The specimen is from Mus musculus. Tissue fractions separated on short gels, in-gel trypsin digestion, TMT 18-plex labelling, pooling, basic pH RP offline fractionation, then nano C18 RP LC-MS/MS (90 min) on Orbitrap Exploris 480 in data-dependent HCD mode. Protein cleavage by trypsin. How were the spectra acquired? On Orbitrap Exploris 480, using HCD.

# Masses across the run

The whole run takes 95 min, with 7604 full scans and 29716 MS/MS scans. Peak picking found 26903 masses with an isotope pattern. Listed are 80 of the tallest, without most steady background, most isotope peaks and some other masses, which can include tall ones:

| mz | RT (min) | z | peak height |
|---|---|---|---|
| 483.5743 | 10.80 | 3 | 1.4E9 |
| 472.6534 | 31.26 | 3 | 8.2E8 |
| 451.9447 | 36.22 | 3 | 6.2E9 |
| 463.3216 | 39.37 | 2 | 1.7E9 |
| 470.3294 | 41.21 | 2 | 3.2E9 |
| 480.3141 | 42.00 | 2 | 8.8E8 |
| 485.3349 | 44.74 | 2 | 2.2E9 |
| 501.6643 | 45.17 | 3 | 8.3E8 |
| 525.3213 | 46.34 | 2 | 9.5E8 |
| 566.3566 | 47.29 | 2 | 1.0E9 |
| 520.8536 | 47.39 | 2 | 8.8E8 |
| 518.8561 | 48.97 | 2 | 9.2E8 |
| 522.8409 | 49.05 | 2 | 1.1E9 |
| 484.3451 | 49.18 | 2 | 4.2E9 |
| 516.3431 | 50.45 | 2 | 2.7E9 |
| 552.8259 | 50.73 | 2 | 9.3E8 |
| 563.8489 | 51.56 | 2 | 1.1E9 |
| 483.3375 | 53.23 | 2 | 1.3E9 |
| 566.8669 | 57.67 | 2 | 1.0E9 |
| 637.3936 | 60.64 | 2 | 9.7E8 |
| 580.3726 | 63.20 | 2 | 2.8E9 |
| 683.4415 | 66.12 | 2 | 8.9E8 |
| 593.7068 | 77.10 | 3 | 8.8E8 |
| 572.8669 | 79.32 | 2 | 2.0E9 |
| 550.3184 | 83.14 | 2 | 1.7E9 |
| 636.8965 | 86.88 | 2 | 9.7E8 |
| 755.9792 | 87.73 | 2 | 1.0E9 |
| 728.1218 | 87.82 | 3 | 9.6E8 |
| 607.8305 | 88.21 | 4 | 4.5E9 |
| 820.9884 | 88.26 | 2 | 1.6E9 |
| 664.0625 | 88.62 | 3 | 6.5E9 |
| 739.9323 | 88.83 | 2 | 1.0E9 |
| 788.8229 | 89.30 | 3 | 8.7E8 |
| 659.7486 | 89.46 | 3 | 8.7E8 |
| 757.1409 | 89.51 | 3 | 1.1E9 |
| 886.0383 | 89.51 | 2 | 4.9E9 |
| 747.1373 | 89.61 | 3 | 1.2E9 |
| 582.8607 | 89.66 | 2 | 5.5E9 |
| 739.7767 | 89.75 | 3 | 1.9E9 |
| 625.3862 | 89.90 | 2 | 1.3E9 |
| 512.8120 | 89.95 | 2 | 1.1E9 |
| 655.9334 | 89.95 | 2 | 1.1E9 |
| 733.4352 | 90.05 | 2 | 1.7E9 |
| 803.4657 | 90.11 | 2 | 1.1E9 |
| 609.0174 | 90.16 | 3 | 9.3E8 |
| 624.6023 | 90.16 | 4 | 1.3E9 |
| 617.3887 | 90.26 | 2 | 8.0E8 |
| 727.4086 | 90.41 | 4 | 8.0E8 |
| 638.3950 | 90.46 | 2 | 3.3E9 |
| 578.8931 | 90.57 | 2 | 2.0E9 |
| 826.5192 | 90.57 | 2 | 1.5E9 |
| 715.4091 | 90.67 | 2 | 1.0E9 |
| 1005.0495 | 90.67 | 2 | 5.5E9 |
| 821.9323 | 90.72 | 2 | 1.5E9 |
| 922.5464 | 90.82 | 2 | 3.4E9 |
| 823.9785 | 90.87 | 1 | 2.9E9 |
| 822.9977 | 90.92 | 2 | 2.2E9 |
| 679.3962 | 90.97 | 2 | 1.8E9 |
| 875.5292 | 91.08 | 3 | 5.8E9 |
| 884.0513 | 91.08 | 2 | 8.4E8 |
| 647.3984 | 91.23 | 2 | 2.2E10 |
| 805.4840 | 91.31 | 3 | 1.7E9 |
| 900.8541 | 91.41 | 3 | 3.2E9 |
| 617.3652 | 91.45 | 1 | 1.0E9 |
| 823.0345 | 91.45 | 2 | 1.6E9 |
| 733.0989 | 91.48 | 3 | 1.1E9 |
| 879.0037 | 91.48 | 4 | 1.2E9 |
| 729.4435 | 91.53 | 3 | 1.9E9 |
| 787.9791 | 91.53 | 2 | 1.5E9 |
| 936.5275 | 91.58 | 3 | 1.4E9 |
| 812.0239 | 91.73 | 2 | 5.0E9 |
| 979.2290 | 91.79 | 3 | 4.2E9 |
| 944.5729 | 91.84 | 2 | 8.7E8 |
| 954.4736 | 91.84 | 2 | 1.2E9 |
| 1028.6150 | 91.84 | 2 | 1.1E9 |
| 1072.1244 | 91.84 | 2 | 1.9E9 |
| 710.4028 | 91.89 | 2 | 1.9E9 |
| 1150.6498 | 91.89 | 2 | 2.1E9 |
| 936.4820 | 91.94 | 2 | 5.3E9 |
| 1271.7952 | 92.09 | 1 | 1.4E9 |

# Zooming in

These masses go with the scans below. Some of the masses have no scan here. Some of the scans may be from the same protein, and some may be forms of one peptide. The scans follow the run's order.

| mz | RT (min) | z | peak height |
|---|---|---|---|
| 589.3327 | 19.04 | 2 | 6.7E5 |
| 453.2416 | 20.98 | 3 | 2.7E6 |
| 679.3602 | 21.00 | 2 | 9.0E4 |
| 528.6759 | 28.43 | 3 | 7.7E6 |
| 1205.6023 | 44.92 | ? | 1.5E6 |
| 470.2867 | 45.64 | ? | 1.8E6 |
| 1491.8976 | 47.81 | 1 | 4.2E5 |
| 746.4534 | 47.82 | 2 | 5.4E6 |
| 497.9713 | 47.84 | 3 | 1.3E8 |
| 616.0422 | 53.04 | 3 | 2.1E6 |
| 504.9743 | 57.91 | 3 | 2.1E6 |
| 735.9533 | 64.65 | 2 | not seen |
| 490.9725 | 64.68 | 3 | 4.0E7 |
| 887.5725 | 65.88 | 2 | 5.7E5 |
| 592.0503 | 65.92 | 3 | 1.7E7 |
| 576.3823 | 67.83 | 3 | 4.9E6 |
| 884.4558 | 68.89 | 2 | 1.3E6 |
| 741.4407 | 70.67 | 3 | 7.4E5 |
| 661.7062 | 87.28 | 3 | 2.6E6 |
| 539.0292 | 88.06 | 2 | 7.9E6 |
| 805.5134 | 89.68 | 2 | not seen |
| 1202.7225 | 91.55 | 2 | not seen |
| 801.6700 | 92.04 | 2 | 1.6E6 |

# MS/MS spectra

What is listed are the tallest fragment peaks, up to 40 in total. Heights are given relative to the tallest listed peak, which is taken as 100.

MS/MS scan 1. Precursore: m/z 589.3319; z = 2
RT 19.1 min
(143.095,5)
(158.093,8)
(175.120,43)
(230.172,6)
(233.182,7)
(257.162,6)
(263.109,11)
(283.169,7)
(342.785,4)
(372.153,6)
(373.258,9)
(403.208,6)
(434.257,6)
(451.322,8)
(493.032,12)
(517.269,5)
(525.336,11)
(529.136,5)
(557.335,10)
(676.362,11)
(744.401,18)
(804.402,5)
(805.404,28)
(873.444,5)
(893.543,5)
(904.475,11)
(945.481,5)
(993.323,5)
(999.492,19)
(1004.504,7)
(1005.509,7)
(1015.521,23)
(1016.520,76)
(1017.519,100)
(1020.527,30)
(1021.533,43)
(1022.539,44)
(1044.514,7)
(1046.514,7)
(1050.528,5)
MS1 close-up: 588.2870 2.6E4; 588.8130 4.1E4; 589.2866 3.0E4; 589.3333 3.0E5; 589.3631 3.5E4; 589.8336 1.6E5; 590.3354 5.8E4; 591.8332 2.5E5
Identified fragments: 175.120 [y1+ +R]; 373.258 [y3+ +VV]; 744.401 [y6+ +NQE]; 434.257 [b1+ +[+304.2071]-E]; 676.362 [b3+ +NQ]; 805.404 [b4+ +E]; 904.475 [b5+ +V]; 158.093 [y1-NH3+]; 257.162 [y2-NH3+]; 372.153 [int(NQE)]
Candidate sequences: {"[+304.2071]-ENQEVVR": "65%", "anything else": "35%"}

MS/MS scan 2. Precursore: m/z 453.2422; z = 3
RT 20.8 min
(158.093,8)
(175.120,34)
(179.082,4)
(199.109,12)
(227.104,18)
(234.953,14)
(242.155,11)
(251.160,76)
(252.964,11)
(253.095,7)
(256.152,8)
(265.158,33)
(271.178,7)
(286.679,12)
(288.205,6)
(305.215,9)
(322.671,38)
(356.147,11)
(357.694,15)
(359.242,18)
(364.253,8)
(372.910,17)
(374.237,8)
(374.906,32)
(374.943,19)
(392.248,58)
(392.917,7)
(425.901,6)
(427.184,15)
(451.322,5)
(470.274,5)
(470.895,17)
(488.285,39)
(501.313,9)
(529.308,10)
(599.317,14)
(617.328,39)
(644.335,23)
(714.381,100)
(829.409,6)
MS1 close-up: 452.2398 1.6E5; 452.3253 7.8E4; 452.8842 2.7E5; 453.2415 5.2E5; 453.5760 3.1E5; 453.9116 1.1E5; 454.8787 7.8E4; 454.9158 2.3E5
Identified fragments: 175.120 [y1+ +R]; 288.205 [y2+ +I]; 359.242 [y3+ +A]; 488.285 [y4+ +E]; 617.328 [y5+ +E]; 714.381 [y6+ +P]; 357.694 [y6++]; 829.409 [y7+ +D]; 392.248 [b1+ +[+304.2071]-S]; 529.308 [b2+ +H]; 265.158 [b2++]; 644.335 [b3+ +D]; 322.671 [b3++]; 158.093 [y1-NH3+]; 271.178 [y2-NH3+]; 470.274 [y4-H2O+]; 599.317 [y5-H2O+]; 256.152 [b2-H2O++]; 364.253 [a1+]; 501.313 [a2+]; 199.109 [int(PE-CO)]; 227.104 [int(PE)]; 253.095 [int(HD)]; 356.147 [int(PEE)]; 427.184 [int(PEEA)]; 305.215 [tag ion]
Candidate sequences: {"[+304.2071]-SHDPEEAIR": "99%"}

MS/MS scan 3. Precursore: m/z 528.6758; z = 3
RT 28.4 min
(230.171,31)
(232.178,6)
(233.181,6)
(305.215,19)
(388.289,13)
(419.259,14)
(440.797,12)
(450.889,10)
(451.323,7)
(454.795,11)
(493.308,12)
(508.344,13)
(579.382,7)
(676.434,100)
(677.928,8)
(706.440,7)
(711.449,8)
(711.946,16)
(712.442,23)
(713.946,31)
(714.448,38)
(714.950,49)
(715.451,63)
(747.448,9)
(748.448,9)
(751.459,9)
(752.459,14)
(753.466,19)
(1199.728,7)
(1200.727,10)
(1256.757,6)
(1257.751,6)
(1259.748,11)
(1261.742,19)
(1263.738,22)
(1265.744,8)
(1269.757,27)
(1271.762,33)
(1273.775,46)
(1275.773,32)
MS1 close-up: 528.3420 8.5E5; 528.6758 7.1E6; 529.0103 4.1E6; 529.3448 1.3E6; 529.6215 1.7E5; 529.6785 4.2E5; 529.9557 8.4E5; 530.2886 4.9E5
Identified fragments: 451.323 [y1+ +K[+304.2071]]; 508.344 [y2+ +G]; 579.382 [y3+ +A]; 676.434 [y4+ +P]; 419.259 [b1+ +[+304.2071]-N]; 454.795 [b3++ +GK[+304.2071]]; 305.215 [tag ion]
Candidate sequences: {"[+304.2071]-NGK[+304.2071]PAGK[+304.2071]": "99%"}

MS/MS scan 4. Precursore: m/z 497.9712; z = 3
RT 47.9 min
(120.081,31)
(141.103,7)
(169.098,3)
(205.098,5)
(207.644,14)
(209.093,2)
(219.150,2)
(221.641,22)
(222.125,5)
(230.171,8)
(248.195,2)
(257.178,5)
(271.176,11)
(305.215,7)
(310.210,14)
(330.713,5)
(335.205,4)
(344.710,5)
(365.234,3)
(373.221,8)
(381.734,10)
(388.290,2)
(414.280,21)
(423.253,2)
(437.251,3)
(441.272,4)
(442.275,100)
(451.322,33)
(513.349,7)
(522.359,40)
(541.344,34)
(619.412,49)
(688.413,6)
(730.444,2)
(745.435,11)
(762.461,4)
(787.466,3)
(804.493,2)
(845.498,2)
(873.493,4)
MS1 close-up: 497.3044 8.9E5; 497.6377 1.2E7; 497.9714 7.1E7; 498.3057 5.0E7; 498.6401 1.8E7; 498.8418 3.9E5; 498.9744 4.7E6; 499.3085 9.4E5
Identified fragments: 451.322 [y1+ +K[+304.2071]]; 522.359 [y2+ +A]; 619.412 [y3+ +P]; 310.210 [y3++]; 804.493 [y5+ +GQ]; 442.275 [b1+ +[+304.2071]-H]; 221.641 [b1++]; 541.344 [b2+ +V]; 271.176 [b2++]; 688.413 [b3+ +F]; 344.710 [b3++]; 745.435 [b4+ +G]; 373.221 [b4++]; 873.493 [b5+ +Q]; 437.251 [b5++]; 730.444 [y4-NH3+]; 787.466 [y5-NH3+]; 414.280 [a1+]; 513.349 [a2+]; 845.498 [a5+]; 141.103 [int(PA-CO)]; 169.098 [int(PA)]; 205.098 [int(FG)]; 120.081 [imm F]; 305.215 [tag ion]
Candidate sequences: {"[+304.2071]-HVFGQPAK[+304.2071]": "99%"}

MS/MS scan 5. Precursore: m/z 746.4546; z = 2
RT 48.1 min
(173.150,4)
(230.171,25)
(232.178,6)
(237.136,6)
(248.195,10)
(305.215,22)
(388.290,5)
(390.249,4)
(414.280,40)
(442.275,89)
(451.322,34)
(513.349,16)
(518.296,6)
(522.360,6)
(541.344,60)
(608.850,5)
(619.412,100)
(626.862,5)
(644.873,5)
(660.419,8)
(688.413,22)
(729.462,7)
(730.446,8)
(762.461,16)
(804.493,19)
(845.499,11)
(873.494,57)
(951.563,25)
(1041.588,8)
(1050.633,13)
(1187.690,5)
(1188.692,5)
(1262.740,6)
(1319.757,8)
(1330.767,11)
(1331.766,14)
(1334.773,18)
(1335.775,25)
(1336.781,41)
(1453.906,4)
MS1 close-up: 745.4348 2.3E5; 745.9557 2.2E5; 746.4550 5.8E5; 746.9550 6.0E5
The same neutral mass as scan 4, in a different charge state and at about the same time. Recurring here: scan 4's b1+, b2+, b3+, b5+, y1+, y2+, y3+ and y5+.
Identified fragments: 451.322 [y1+ +K[+304.2071]]; 522.360 [y2+ +A]; 619.412 [y3+ +P]; 804.493 [y5+ +GQ]; 951.563 [y6+ +F]; 1050.633 [y7+ +V]; 442.275 [b1+ +[+304.2071]-H]; 541.344 [b2+ +V]; 688.413 [b3+ +F]; 873.494 [b5+ +GQ]; 1041.588 [b7+ +PA]; 729.462 [y4-H2O+]; 730.446 [y4-NH3+]; 414.280 [a1+]; 513.349 [a2+]; 660.419 [a3+]; 845.499 [a5+]; 305.215 [tag ion]
Candidate sequences: {"[+304.2071]-HVFGQPAK[+304.2071]": "99%"}

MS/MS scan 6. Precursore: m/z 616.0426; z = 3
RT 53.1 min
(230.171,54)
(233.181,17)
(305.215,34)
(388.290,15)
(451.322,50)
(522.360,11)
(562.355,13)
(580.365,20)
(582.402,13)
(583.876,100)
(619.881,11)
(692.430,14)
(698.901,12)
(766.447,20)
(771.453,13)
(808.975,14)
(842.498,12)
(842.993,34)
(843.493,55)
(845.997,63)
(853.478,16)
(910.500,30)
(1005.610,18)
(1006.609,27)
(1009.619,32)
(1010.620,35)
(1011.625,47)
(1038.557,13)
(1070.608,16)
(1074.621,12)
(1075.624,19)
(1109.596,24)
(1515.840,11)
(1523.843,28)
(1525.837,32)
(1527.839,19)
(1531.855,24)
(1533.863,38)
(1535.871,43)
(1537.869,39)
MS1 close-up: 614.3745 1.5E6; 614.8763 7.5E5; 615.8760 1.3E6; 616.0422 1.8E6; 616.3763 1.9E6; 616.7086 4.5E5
Identified fragments: 451.322 [y1+ +K[+304.2071]]; 580.365 [y2+ +E]; 766.447 [y3+ +W]; 853.478 [y4+ +S]; 910.500 [y5+ +G]; 1038.557 [y6+ +Q]; 1109.596 [y7+ +A]; 562.355 [y2-H2O+]; 305.215 [tag ion]
Candidate sequences: {"[+304.2071]-K[+304.2071]AQGSWEK[+304.2071]": "99%"}

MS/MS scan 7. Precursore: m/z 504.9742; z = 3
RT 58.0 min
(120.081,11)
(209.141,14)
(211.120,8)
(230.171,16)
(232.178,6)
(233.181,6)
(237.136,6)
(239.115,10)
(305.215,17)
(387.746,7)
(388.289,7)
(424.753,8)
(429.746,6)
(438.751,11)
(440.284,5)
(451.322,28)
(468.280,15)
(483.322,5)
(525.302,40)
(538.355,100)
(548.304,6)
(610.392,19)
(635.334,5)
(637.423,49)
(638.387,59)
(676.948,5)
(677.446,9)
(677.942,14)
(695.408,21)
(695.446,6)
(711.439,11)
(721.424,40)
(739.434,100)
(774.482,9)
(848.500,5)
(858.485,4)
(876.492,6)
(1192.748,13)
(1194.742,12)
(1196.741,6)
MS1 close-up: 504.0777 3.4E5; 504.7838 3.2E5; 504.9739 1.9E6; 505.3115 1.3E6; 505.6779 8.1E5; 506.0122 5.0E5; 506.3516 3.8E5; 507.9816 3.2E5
Identified fragments: 451.322 [y1+ +K[+304.2071]]; 538.355 [y2+ +S]; 637.423 [y3+ +V]; 774.482 [y4+ +H]; 387.746 [y4++]; 468.280 [b1+ +[+304.2071]-Y]; 525.302 [b2+ +G]; 638.387 [b3+ +L]; 739.434 [b4+ +T]; 876.492 [b5+ +H]; 438.751 [b5++]; 721.424 [b4-H2O+]; 858.485 [b5-H2O+]; 429.746 [b5-H2O++]; 440.284 [a1+]; 610.392 [a3+]; 711.439 [a4+]; 848.500 [a5+]; 209.141 [int(HV-CO)]; 211.120 [int(TH-CO)]; 237.136 [int(HV)]; 239.115 [int(TH)]; 305.215 [tag ion]
Candidate sequences: {"[+304.2071]-YGLTHVSK[+304.2071]": "99%"}

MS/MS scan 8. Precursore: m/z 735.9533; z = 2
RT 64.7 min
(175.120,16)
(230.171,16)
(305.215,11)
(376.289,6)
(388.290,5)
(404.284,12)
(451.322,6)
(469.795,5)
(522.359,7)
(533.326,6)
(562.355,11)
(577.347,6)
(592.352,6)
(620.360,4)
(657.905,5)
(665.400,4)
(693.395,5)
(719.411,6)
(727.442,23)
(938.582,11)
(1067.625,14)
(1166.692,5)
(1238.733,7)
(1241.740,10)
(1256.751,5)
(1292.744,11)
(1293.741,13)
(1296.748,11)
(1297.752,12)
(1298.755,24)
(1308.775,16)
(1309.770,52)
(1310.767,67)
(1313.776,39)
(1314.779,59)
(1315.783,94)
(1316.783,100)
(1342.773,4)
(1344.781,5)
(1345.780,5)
Identified fragments: 175.120 [y1+ +R]; 938.582 [y5+]; 469.795 [y5++]; 1067.625 [y6+ +E]; 404.284 [b1+ +[+304.2071]-V]; 533.326 [b2+ +E]; 620.360 [b3+ +S]; 376.289 [a1+]; 727.442 [precursor-NH3++]; 305.215 [tag ion]
Candidate sequences: {"[+304.2071]-VESIMK[+304.2071]R": "90%"}

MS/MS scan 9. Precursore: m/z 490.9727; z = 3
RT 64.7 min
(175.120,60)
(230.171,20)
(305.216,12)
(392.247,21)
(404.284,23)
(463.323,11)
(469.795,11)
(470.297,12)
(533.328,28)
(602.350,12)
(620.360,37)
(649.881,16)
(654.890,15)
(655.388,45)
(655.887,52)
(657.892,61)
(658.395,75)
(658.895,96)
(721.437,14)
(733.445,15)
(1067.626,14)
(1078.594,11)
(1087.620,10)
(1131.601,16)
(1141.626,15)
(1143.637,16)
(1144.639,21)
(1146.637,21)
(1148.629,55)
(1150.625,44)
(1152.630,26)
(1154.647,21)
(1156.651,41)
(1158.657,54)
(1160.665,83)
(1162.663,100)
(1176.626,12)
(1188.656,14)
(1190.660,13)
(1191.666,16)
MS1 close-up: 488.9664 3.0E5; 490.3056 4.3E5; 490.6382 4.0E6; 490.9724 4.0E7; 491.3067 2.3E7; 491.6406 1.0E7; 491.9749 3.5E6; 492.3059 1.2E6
The same neutral mass as scan 8, at another charge and at about the same time. Shared peaks include that scan's b1+, b2+, b3+, y1+, y5++ and y6+.
Identified fragments: 175.120 [y1+ +R]; 469.795 [y5++]; 1067.626 [y6+ +E]; 404.284 [b1+ +[+304.2071]-V]; 533.328 [b2+ +E]; 620.360 [b3+ +S]; 733.445 [b4+ +I]; 721.437 [y3-NH3+]; 602.350 [b3-H2O+]; 305.216 [tag ion]; 470.297 [y5++ isotope]
Candidate sequences: {"[+304.2071]-VESIMK[+304.2071]R": "99%"}

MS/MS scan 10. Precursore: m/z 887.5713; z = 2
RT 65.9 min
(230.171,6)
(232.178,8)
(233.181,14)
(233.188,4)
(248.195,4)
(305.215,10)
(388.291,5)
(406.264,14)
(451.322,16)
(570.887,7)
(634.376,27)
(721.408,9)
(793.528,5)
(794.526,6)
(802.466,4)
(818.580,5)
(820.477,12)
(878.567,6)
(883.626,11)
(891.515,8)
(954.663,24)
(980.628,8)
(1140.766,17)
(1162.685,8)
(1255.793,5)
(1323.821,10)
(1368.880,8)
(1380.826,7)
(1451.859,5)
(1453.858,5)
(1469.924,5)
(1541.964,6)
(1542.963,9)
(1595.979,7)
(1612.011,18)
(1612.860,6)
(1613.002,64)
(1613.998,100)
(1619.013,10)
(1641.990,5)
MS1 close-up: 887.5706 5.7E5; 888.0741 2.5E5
Identified fragments: 451.322 [y1+ +K[+304.2071]]; 883.626 [y2+ +K[+304.2071]]; 1140.766 [y5+ +SGI]; 570.887 [y5++]; 634.376 [b3+ +[+304.2071]-ISE]; 721.408 [b4+ +S]; 891.515 [b6+ +GI]; 1323.821 [b7+ +K[+304.2071]]; 878.567 [precursor-H2O++]; 305.215 [tag ion]
Candidate sequences: {"[+304.2071]-ISESGIK[+304.2071]K[+304.2071]": "90%"}

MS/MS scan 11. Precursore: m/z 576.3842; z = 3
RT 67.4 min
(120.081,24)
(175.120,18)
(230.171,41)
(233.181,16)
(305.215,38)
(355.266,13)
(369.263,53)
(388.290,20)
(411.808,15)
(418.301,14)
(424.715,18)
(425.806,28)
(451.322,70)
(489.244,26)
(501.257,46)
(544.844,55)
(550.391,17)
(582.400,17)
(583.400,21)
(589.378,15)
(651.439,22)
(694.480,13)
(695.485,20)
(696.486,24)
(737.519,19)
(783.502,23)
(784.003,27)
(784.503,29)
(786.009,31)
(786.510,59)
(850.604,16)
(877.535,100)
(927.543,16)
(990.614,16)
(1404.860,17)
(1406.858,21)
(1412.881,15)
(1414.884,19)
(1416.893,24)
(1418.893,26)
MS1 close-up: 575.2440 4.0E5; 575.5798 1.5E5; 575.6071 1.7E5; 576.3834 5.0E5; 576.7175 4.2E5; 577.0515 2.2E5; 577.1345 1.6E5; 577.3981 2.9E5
Identified fragments: 451.322 [y1+ +K[+304.2071]]; 550.391 [y2+ +V]; 651.439 [y3+ +T]; 877.535 [y5+ +PE]; 990.614 [y6+ +I]; 737.519 [b1+ +[+304.2071]-K[+304.2071]]; 369.263 [b1++]; 850.604 [b2+ +I]; 425.806 [b2++]; 589.378 [b5++ +PET]; 305.215 [tag ion]
Candidate sequences: {"[+304.2071]-K[+304.2071]IPETVK[+304.2071]": "98%"}

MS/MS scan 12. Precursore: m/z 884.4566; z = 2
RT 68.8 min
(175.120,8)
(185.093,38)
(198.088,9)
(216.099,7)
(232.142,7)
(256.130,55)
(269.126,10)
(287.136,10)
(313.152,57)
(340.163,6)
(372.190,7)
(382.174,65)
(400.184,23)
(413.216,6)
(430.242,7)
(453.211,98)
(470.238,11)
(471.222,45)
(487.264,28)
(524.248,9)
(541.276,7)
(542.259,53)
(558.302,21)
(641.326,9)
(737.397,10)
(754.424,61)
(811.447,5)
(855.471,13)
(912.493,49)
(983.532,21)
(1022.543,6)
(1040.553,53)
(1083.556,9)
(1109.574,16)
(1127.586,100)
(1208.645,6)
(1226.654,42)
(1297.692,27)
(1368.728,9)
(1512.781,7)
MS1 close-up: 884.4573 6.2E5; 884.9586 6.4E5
Identified fragments: 175.120 [y1+ +R]; 232.142 [y2+ +G]; 430.242 [y4+ +PT]; 487.264 [y5+ +G]; 558.302 [y6+ +A]; 754.424 [y8+ +PV]; 855.471 [y9+ +T]; 912.493 [y10+ +G]; 983.532 [y11+ +A]; 1040.553 [y12+ +G]; 1127.586 [y13+ +S]; 1226.654 [y14+ +V]; 1297.692 [y15+ +A]; 1368.728 [y16+ +A]; 1512.781 [y18+ +GS]; 185.093 [b2+ +[+42.0106]-AA]; 256.130 [b3+ +A]; 313.152 [b4+ +G]; 400.184 [b5+ +S]; 471.222 [b6+ +A]; 542.259 [b7+ +A]; 641.326 [b8+ +V]; 413.216 [y4-NH3+]; 470.238 [y5-NH3+]; 541.276 [y6-NH3+]; 737.397 [y8-NH3+]; 1022.543 [y12-H2O+]; 1109.574 [y13-H2O+]; 1208.645 [y14-H2O+]; 382.174 [b5-H2O+]; 453.211 [b6-H2O+]; 524.248 [b7-H2O+]; 372.190 [a5+]; 198.088 [int(AGS-H2O)]; 216.099 [int(AGS)]; 287.136 [int(AAGS)]
Candidate sequences: {"[+42.0106]-AAAGSAAVSGAGTPVAGPTGR": "99%"}

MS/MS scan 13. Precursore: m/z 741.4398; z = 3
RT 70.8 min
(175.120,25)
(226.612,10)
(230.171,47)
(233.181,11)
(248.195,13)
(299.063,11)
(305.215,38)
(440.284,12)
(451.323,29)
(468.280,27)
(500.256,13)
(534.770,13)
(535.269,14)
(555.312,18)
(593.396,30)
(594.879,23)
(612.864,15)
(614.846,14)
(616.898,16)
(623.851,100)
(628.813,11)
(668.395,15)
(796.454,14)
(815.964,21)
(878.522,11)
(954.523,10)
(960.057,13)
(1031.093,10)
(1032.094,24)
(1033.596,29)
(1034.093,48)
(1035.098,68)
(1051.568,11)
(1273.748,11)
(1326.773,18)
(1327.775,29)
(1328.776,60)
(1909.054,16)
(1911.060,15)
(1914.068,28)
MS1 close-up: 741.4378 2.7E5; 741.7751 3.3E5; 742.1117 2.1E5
Identified fragments: 451.323 [y1+ +K[+304.2071]]; 593.396 [y3+ +AA]; 468.280 [b1+ +[+304.2071]-Y]; 555.312 [b2+ +S]; 668.395 [b3+ +L]; 796.454 [b4+ +Q]; 954.523 [b6+ +SA]; 440.284 [a1+]; 305.215 [tag ion]
Candidate sequences: {"[+304.2071]-YSLQSAAGK[+304.2071]DAAK[+304.2071]": "99%"}

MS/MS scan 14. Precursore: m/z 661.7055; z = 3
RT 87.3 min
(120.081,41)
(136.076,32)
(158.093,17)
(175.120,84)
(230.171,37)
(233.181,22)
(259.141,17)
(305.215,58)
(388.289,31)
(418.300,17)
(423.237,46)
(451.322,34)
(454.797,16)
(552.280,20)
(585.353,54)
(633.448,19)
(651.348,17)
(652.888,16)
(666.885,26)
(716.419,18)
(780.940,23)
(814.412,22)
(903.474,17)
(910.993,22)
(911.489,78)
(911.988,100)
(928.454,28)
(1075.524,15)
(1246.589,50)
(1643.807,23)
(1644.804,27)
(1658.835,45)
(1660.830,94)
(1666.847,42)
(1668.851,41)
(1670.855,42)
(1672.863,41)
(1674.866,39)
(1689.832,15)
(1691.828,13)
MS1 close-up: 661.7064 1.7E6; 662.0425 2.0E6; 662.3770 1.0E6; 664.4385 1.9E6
Identified fragments: 175.120 [y1+ +R]; 423.237 [y3+ +FT]; 552.280 [y4+ +E]; 651.348 [y5+ +V]; 814.412 [y6+ +Y]; 928.454 [y7+ +N]; 1075.524 [y8+ +F]; 1246.589 [y10+ +GN]; 454.797 [b3++ +[+304.2071]-K[+304.2071]GN]; 585.353 [b5++ +FN]; 666.885 [b6++ +Y]; 716.419 [b7++ +V]; 780.940 [b8++ +E]; 158.093 [y1-NH3+]; 259.141 [y2-NH3+]; 120.081 [imm F]; 136.076 [imm Y]; 305.215 [tag ion]
Candidate sequences: {"[+304.2071]-K[+304.2071]GNFNYVEFTR": "99%"}

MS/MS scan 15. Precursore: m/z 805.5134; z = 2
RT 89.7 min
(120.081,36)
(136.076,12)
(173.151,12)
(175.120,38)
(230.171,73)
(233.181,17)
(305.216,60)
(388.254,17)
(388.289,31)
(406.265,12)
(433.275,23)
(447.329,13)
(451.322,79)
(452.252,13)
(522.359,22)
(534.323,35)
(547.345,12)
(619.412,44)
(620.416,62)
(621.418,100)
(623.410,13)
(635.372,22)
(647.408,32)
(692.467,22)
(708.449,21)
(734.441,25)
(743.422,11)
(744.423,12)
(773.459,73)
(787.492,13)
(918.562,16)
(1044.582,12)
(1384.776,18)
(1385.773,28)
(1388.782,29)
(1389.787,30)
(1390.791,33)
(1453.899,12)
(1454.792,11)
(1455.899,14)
Identified fragments: 451.322 [y1+ +K[+304.2071]]; 522.359 [y2+ +A]; 692.467 [y4+ +GL]; 406.265 [b1+ +[+304.2071]-T]; 635.372 [b3+ +TQ]; 734.441 [b4+ +V]; 918.562 [b6+ +AL]; 305.216 [tag ion]
Candidate sequences: {"[+304.2071]-TTQVALGLAK[+304.2071]": "98%"}

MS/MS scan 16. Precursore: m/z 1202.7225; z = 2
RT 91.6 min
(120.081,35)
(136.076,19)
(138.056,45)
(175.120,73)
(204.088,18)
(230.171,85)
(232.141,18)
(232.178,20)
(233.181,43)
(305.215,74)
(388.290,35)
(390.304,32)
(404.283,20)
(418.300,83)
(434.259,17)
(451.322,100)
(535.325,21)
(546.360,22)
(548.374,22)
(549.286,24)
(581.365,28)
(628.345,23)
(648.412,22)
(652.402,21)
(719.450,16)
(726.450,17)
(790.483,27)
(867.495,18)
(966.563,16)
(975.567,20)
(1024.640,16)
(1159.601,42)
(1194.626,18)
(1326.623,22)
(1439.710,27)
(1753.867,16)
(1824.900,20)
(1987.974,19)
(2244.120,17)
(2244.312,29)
Identified fragments: 451.322 [y1+ +K[+304.2071]]; 726.450 [y3+ +FQ]; 418.300 [b1+ +[+304.2071]-L]; 546.360 [b2+ +Q]; 1194.626 [y7-H2O+]; 390.304 [a1+]; 120.081 [imm F]; 305.215 [tag ion]
Candidate sequences: {"[+304.2071]-LQTLK[+304.2071]EELDFQK[+304.2071]": "90%"}

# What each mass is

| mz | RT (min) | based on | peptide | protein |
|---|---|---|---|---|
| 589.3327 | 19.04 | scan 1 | [+304.2071]-ENQEVVR (uncertain) | Nes, if the peptide is right |
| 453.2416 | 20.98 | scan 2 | [+304.2071]-SHDPEEAIR | Pds5b (or a close relative) |
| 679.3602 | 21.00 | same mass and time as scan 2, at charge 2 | [+304.2071]-SHDPEEAIR | Pds5b (or a close relative) |
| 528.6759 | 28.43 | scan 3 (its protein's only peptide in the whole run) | [+304.2071]-NGK[+304.2071]PAGK[+304.2071] | Cpne3 (rests on one peptide) |
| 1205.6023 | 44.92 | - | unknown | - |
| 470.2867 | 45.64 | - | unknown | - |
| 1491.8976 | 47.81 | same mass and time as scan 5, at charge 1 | [+304.2071]-HVFGQPAK[+304.2071] | Coro1a |
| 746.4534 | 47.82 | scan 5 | [+304.2071]-HVFGQPAK[+304.2071] | Coro1a |
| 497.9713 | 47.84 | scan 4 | [+304.2071]-HVFGQPAK[+304.2071] | Coro1a |
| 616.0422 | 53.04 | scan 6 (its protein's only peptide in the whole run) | [+304.2071]-K[+304.2071]AQGSWEK[+304.2071] | Tbc1d19 (rests on one peptide) |
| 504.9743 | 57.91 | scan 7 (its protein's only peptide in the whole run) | [+304.2071]-YGLTHVSK[+304.2071] | Idua (rests on one peptide) |
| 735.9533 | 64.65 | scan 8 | [+304.2071]-VESIMK[+304.2071]R | Atp6v1a |
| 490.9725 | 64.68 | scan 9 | [+304.2071]-VESIMK[+304.2071]R | Atp6v1a |
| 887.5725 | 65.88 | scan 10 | [+304.2071]-ISESGIK[+304.2071]K[+304.2071] | Exoc4 |
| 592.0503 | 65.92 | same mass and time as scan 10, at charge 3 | [+304.2071]-ISESGIK[+304.2071]K[+304.2071] | Exoc4 |
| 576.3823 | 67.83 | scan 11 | [+304.2071]-K[+304.2071]IPETVK[+304.2071] | Exoc4 |
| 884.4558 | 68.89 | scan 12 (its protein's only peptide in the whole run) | [+42.0106]-AAAGSAAVSGAGTPVAGPTGR | Snapin (rests on one peptide) |
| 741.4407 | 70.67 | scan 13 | [+304.2071]-YSLQSAAGK[+304.2071]DAAK[+304.2071] | Pds5b |
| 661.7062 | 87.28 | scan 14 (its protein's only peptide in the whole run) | [+304.2071]-K[+304.2071]GNFNYVEFTR | Myl9 (rests on one peptide) |
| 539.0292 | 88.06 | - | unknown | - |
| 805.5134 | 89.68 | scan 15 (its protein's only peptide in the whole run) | [+304.2071]-TTQVALGLAK[+304.2071] | Tgfbrap1 (rests on one peptide) |
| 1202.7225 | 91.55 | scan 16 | [+304.2071]-LQTLK[+304.2071]EELDFQK[+304.2071] | Lmna |
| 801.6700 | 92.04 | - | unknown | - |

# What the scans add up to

- Scans 2 and 13: 2 peptides of Sister chromatid cohesion protein PDS5 homolog B (Pds5b, Q4VA53). These scans cover residues 359-367 and 419-431 of its 1446 residues. 1 of the peptides could also come from a close relative.
- Scans 10 and 11: 2 peptides of Exocyst complex component 4 (Exoc4, O35382). These scans cover residues 292-298 and 863-870 of its 975 residues.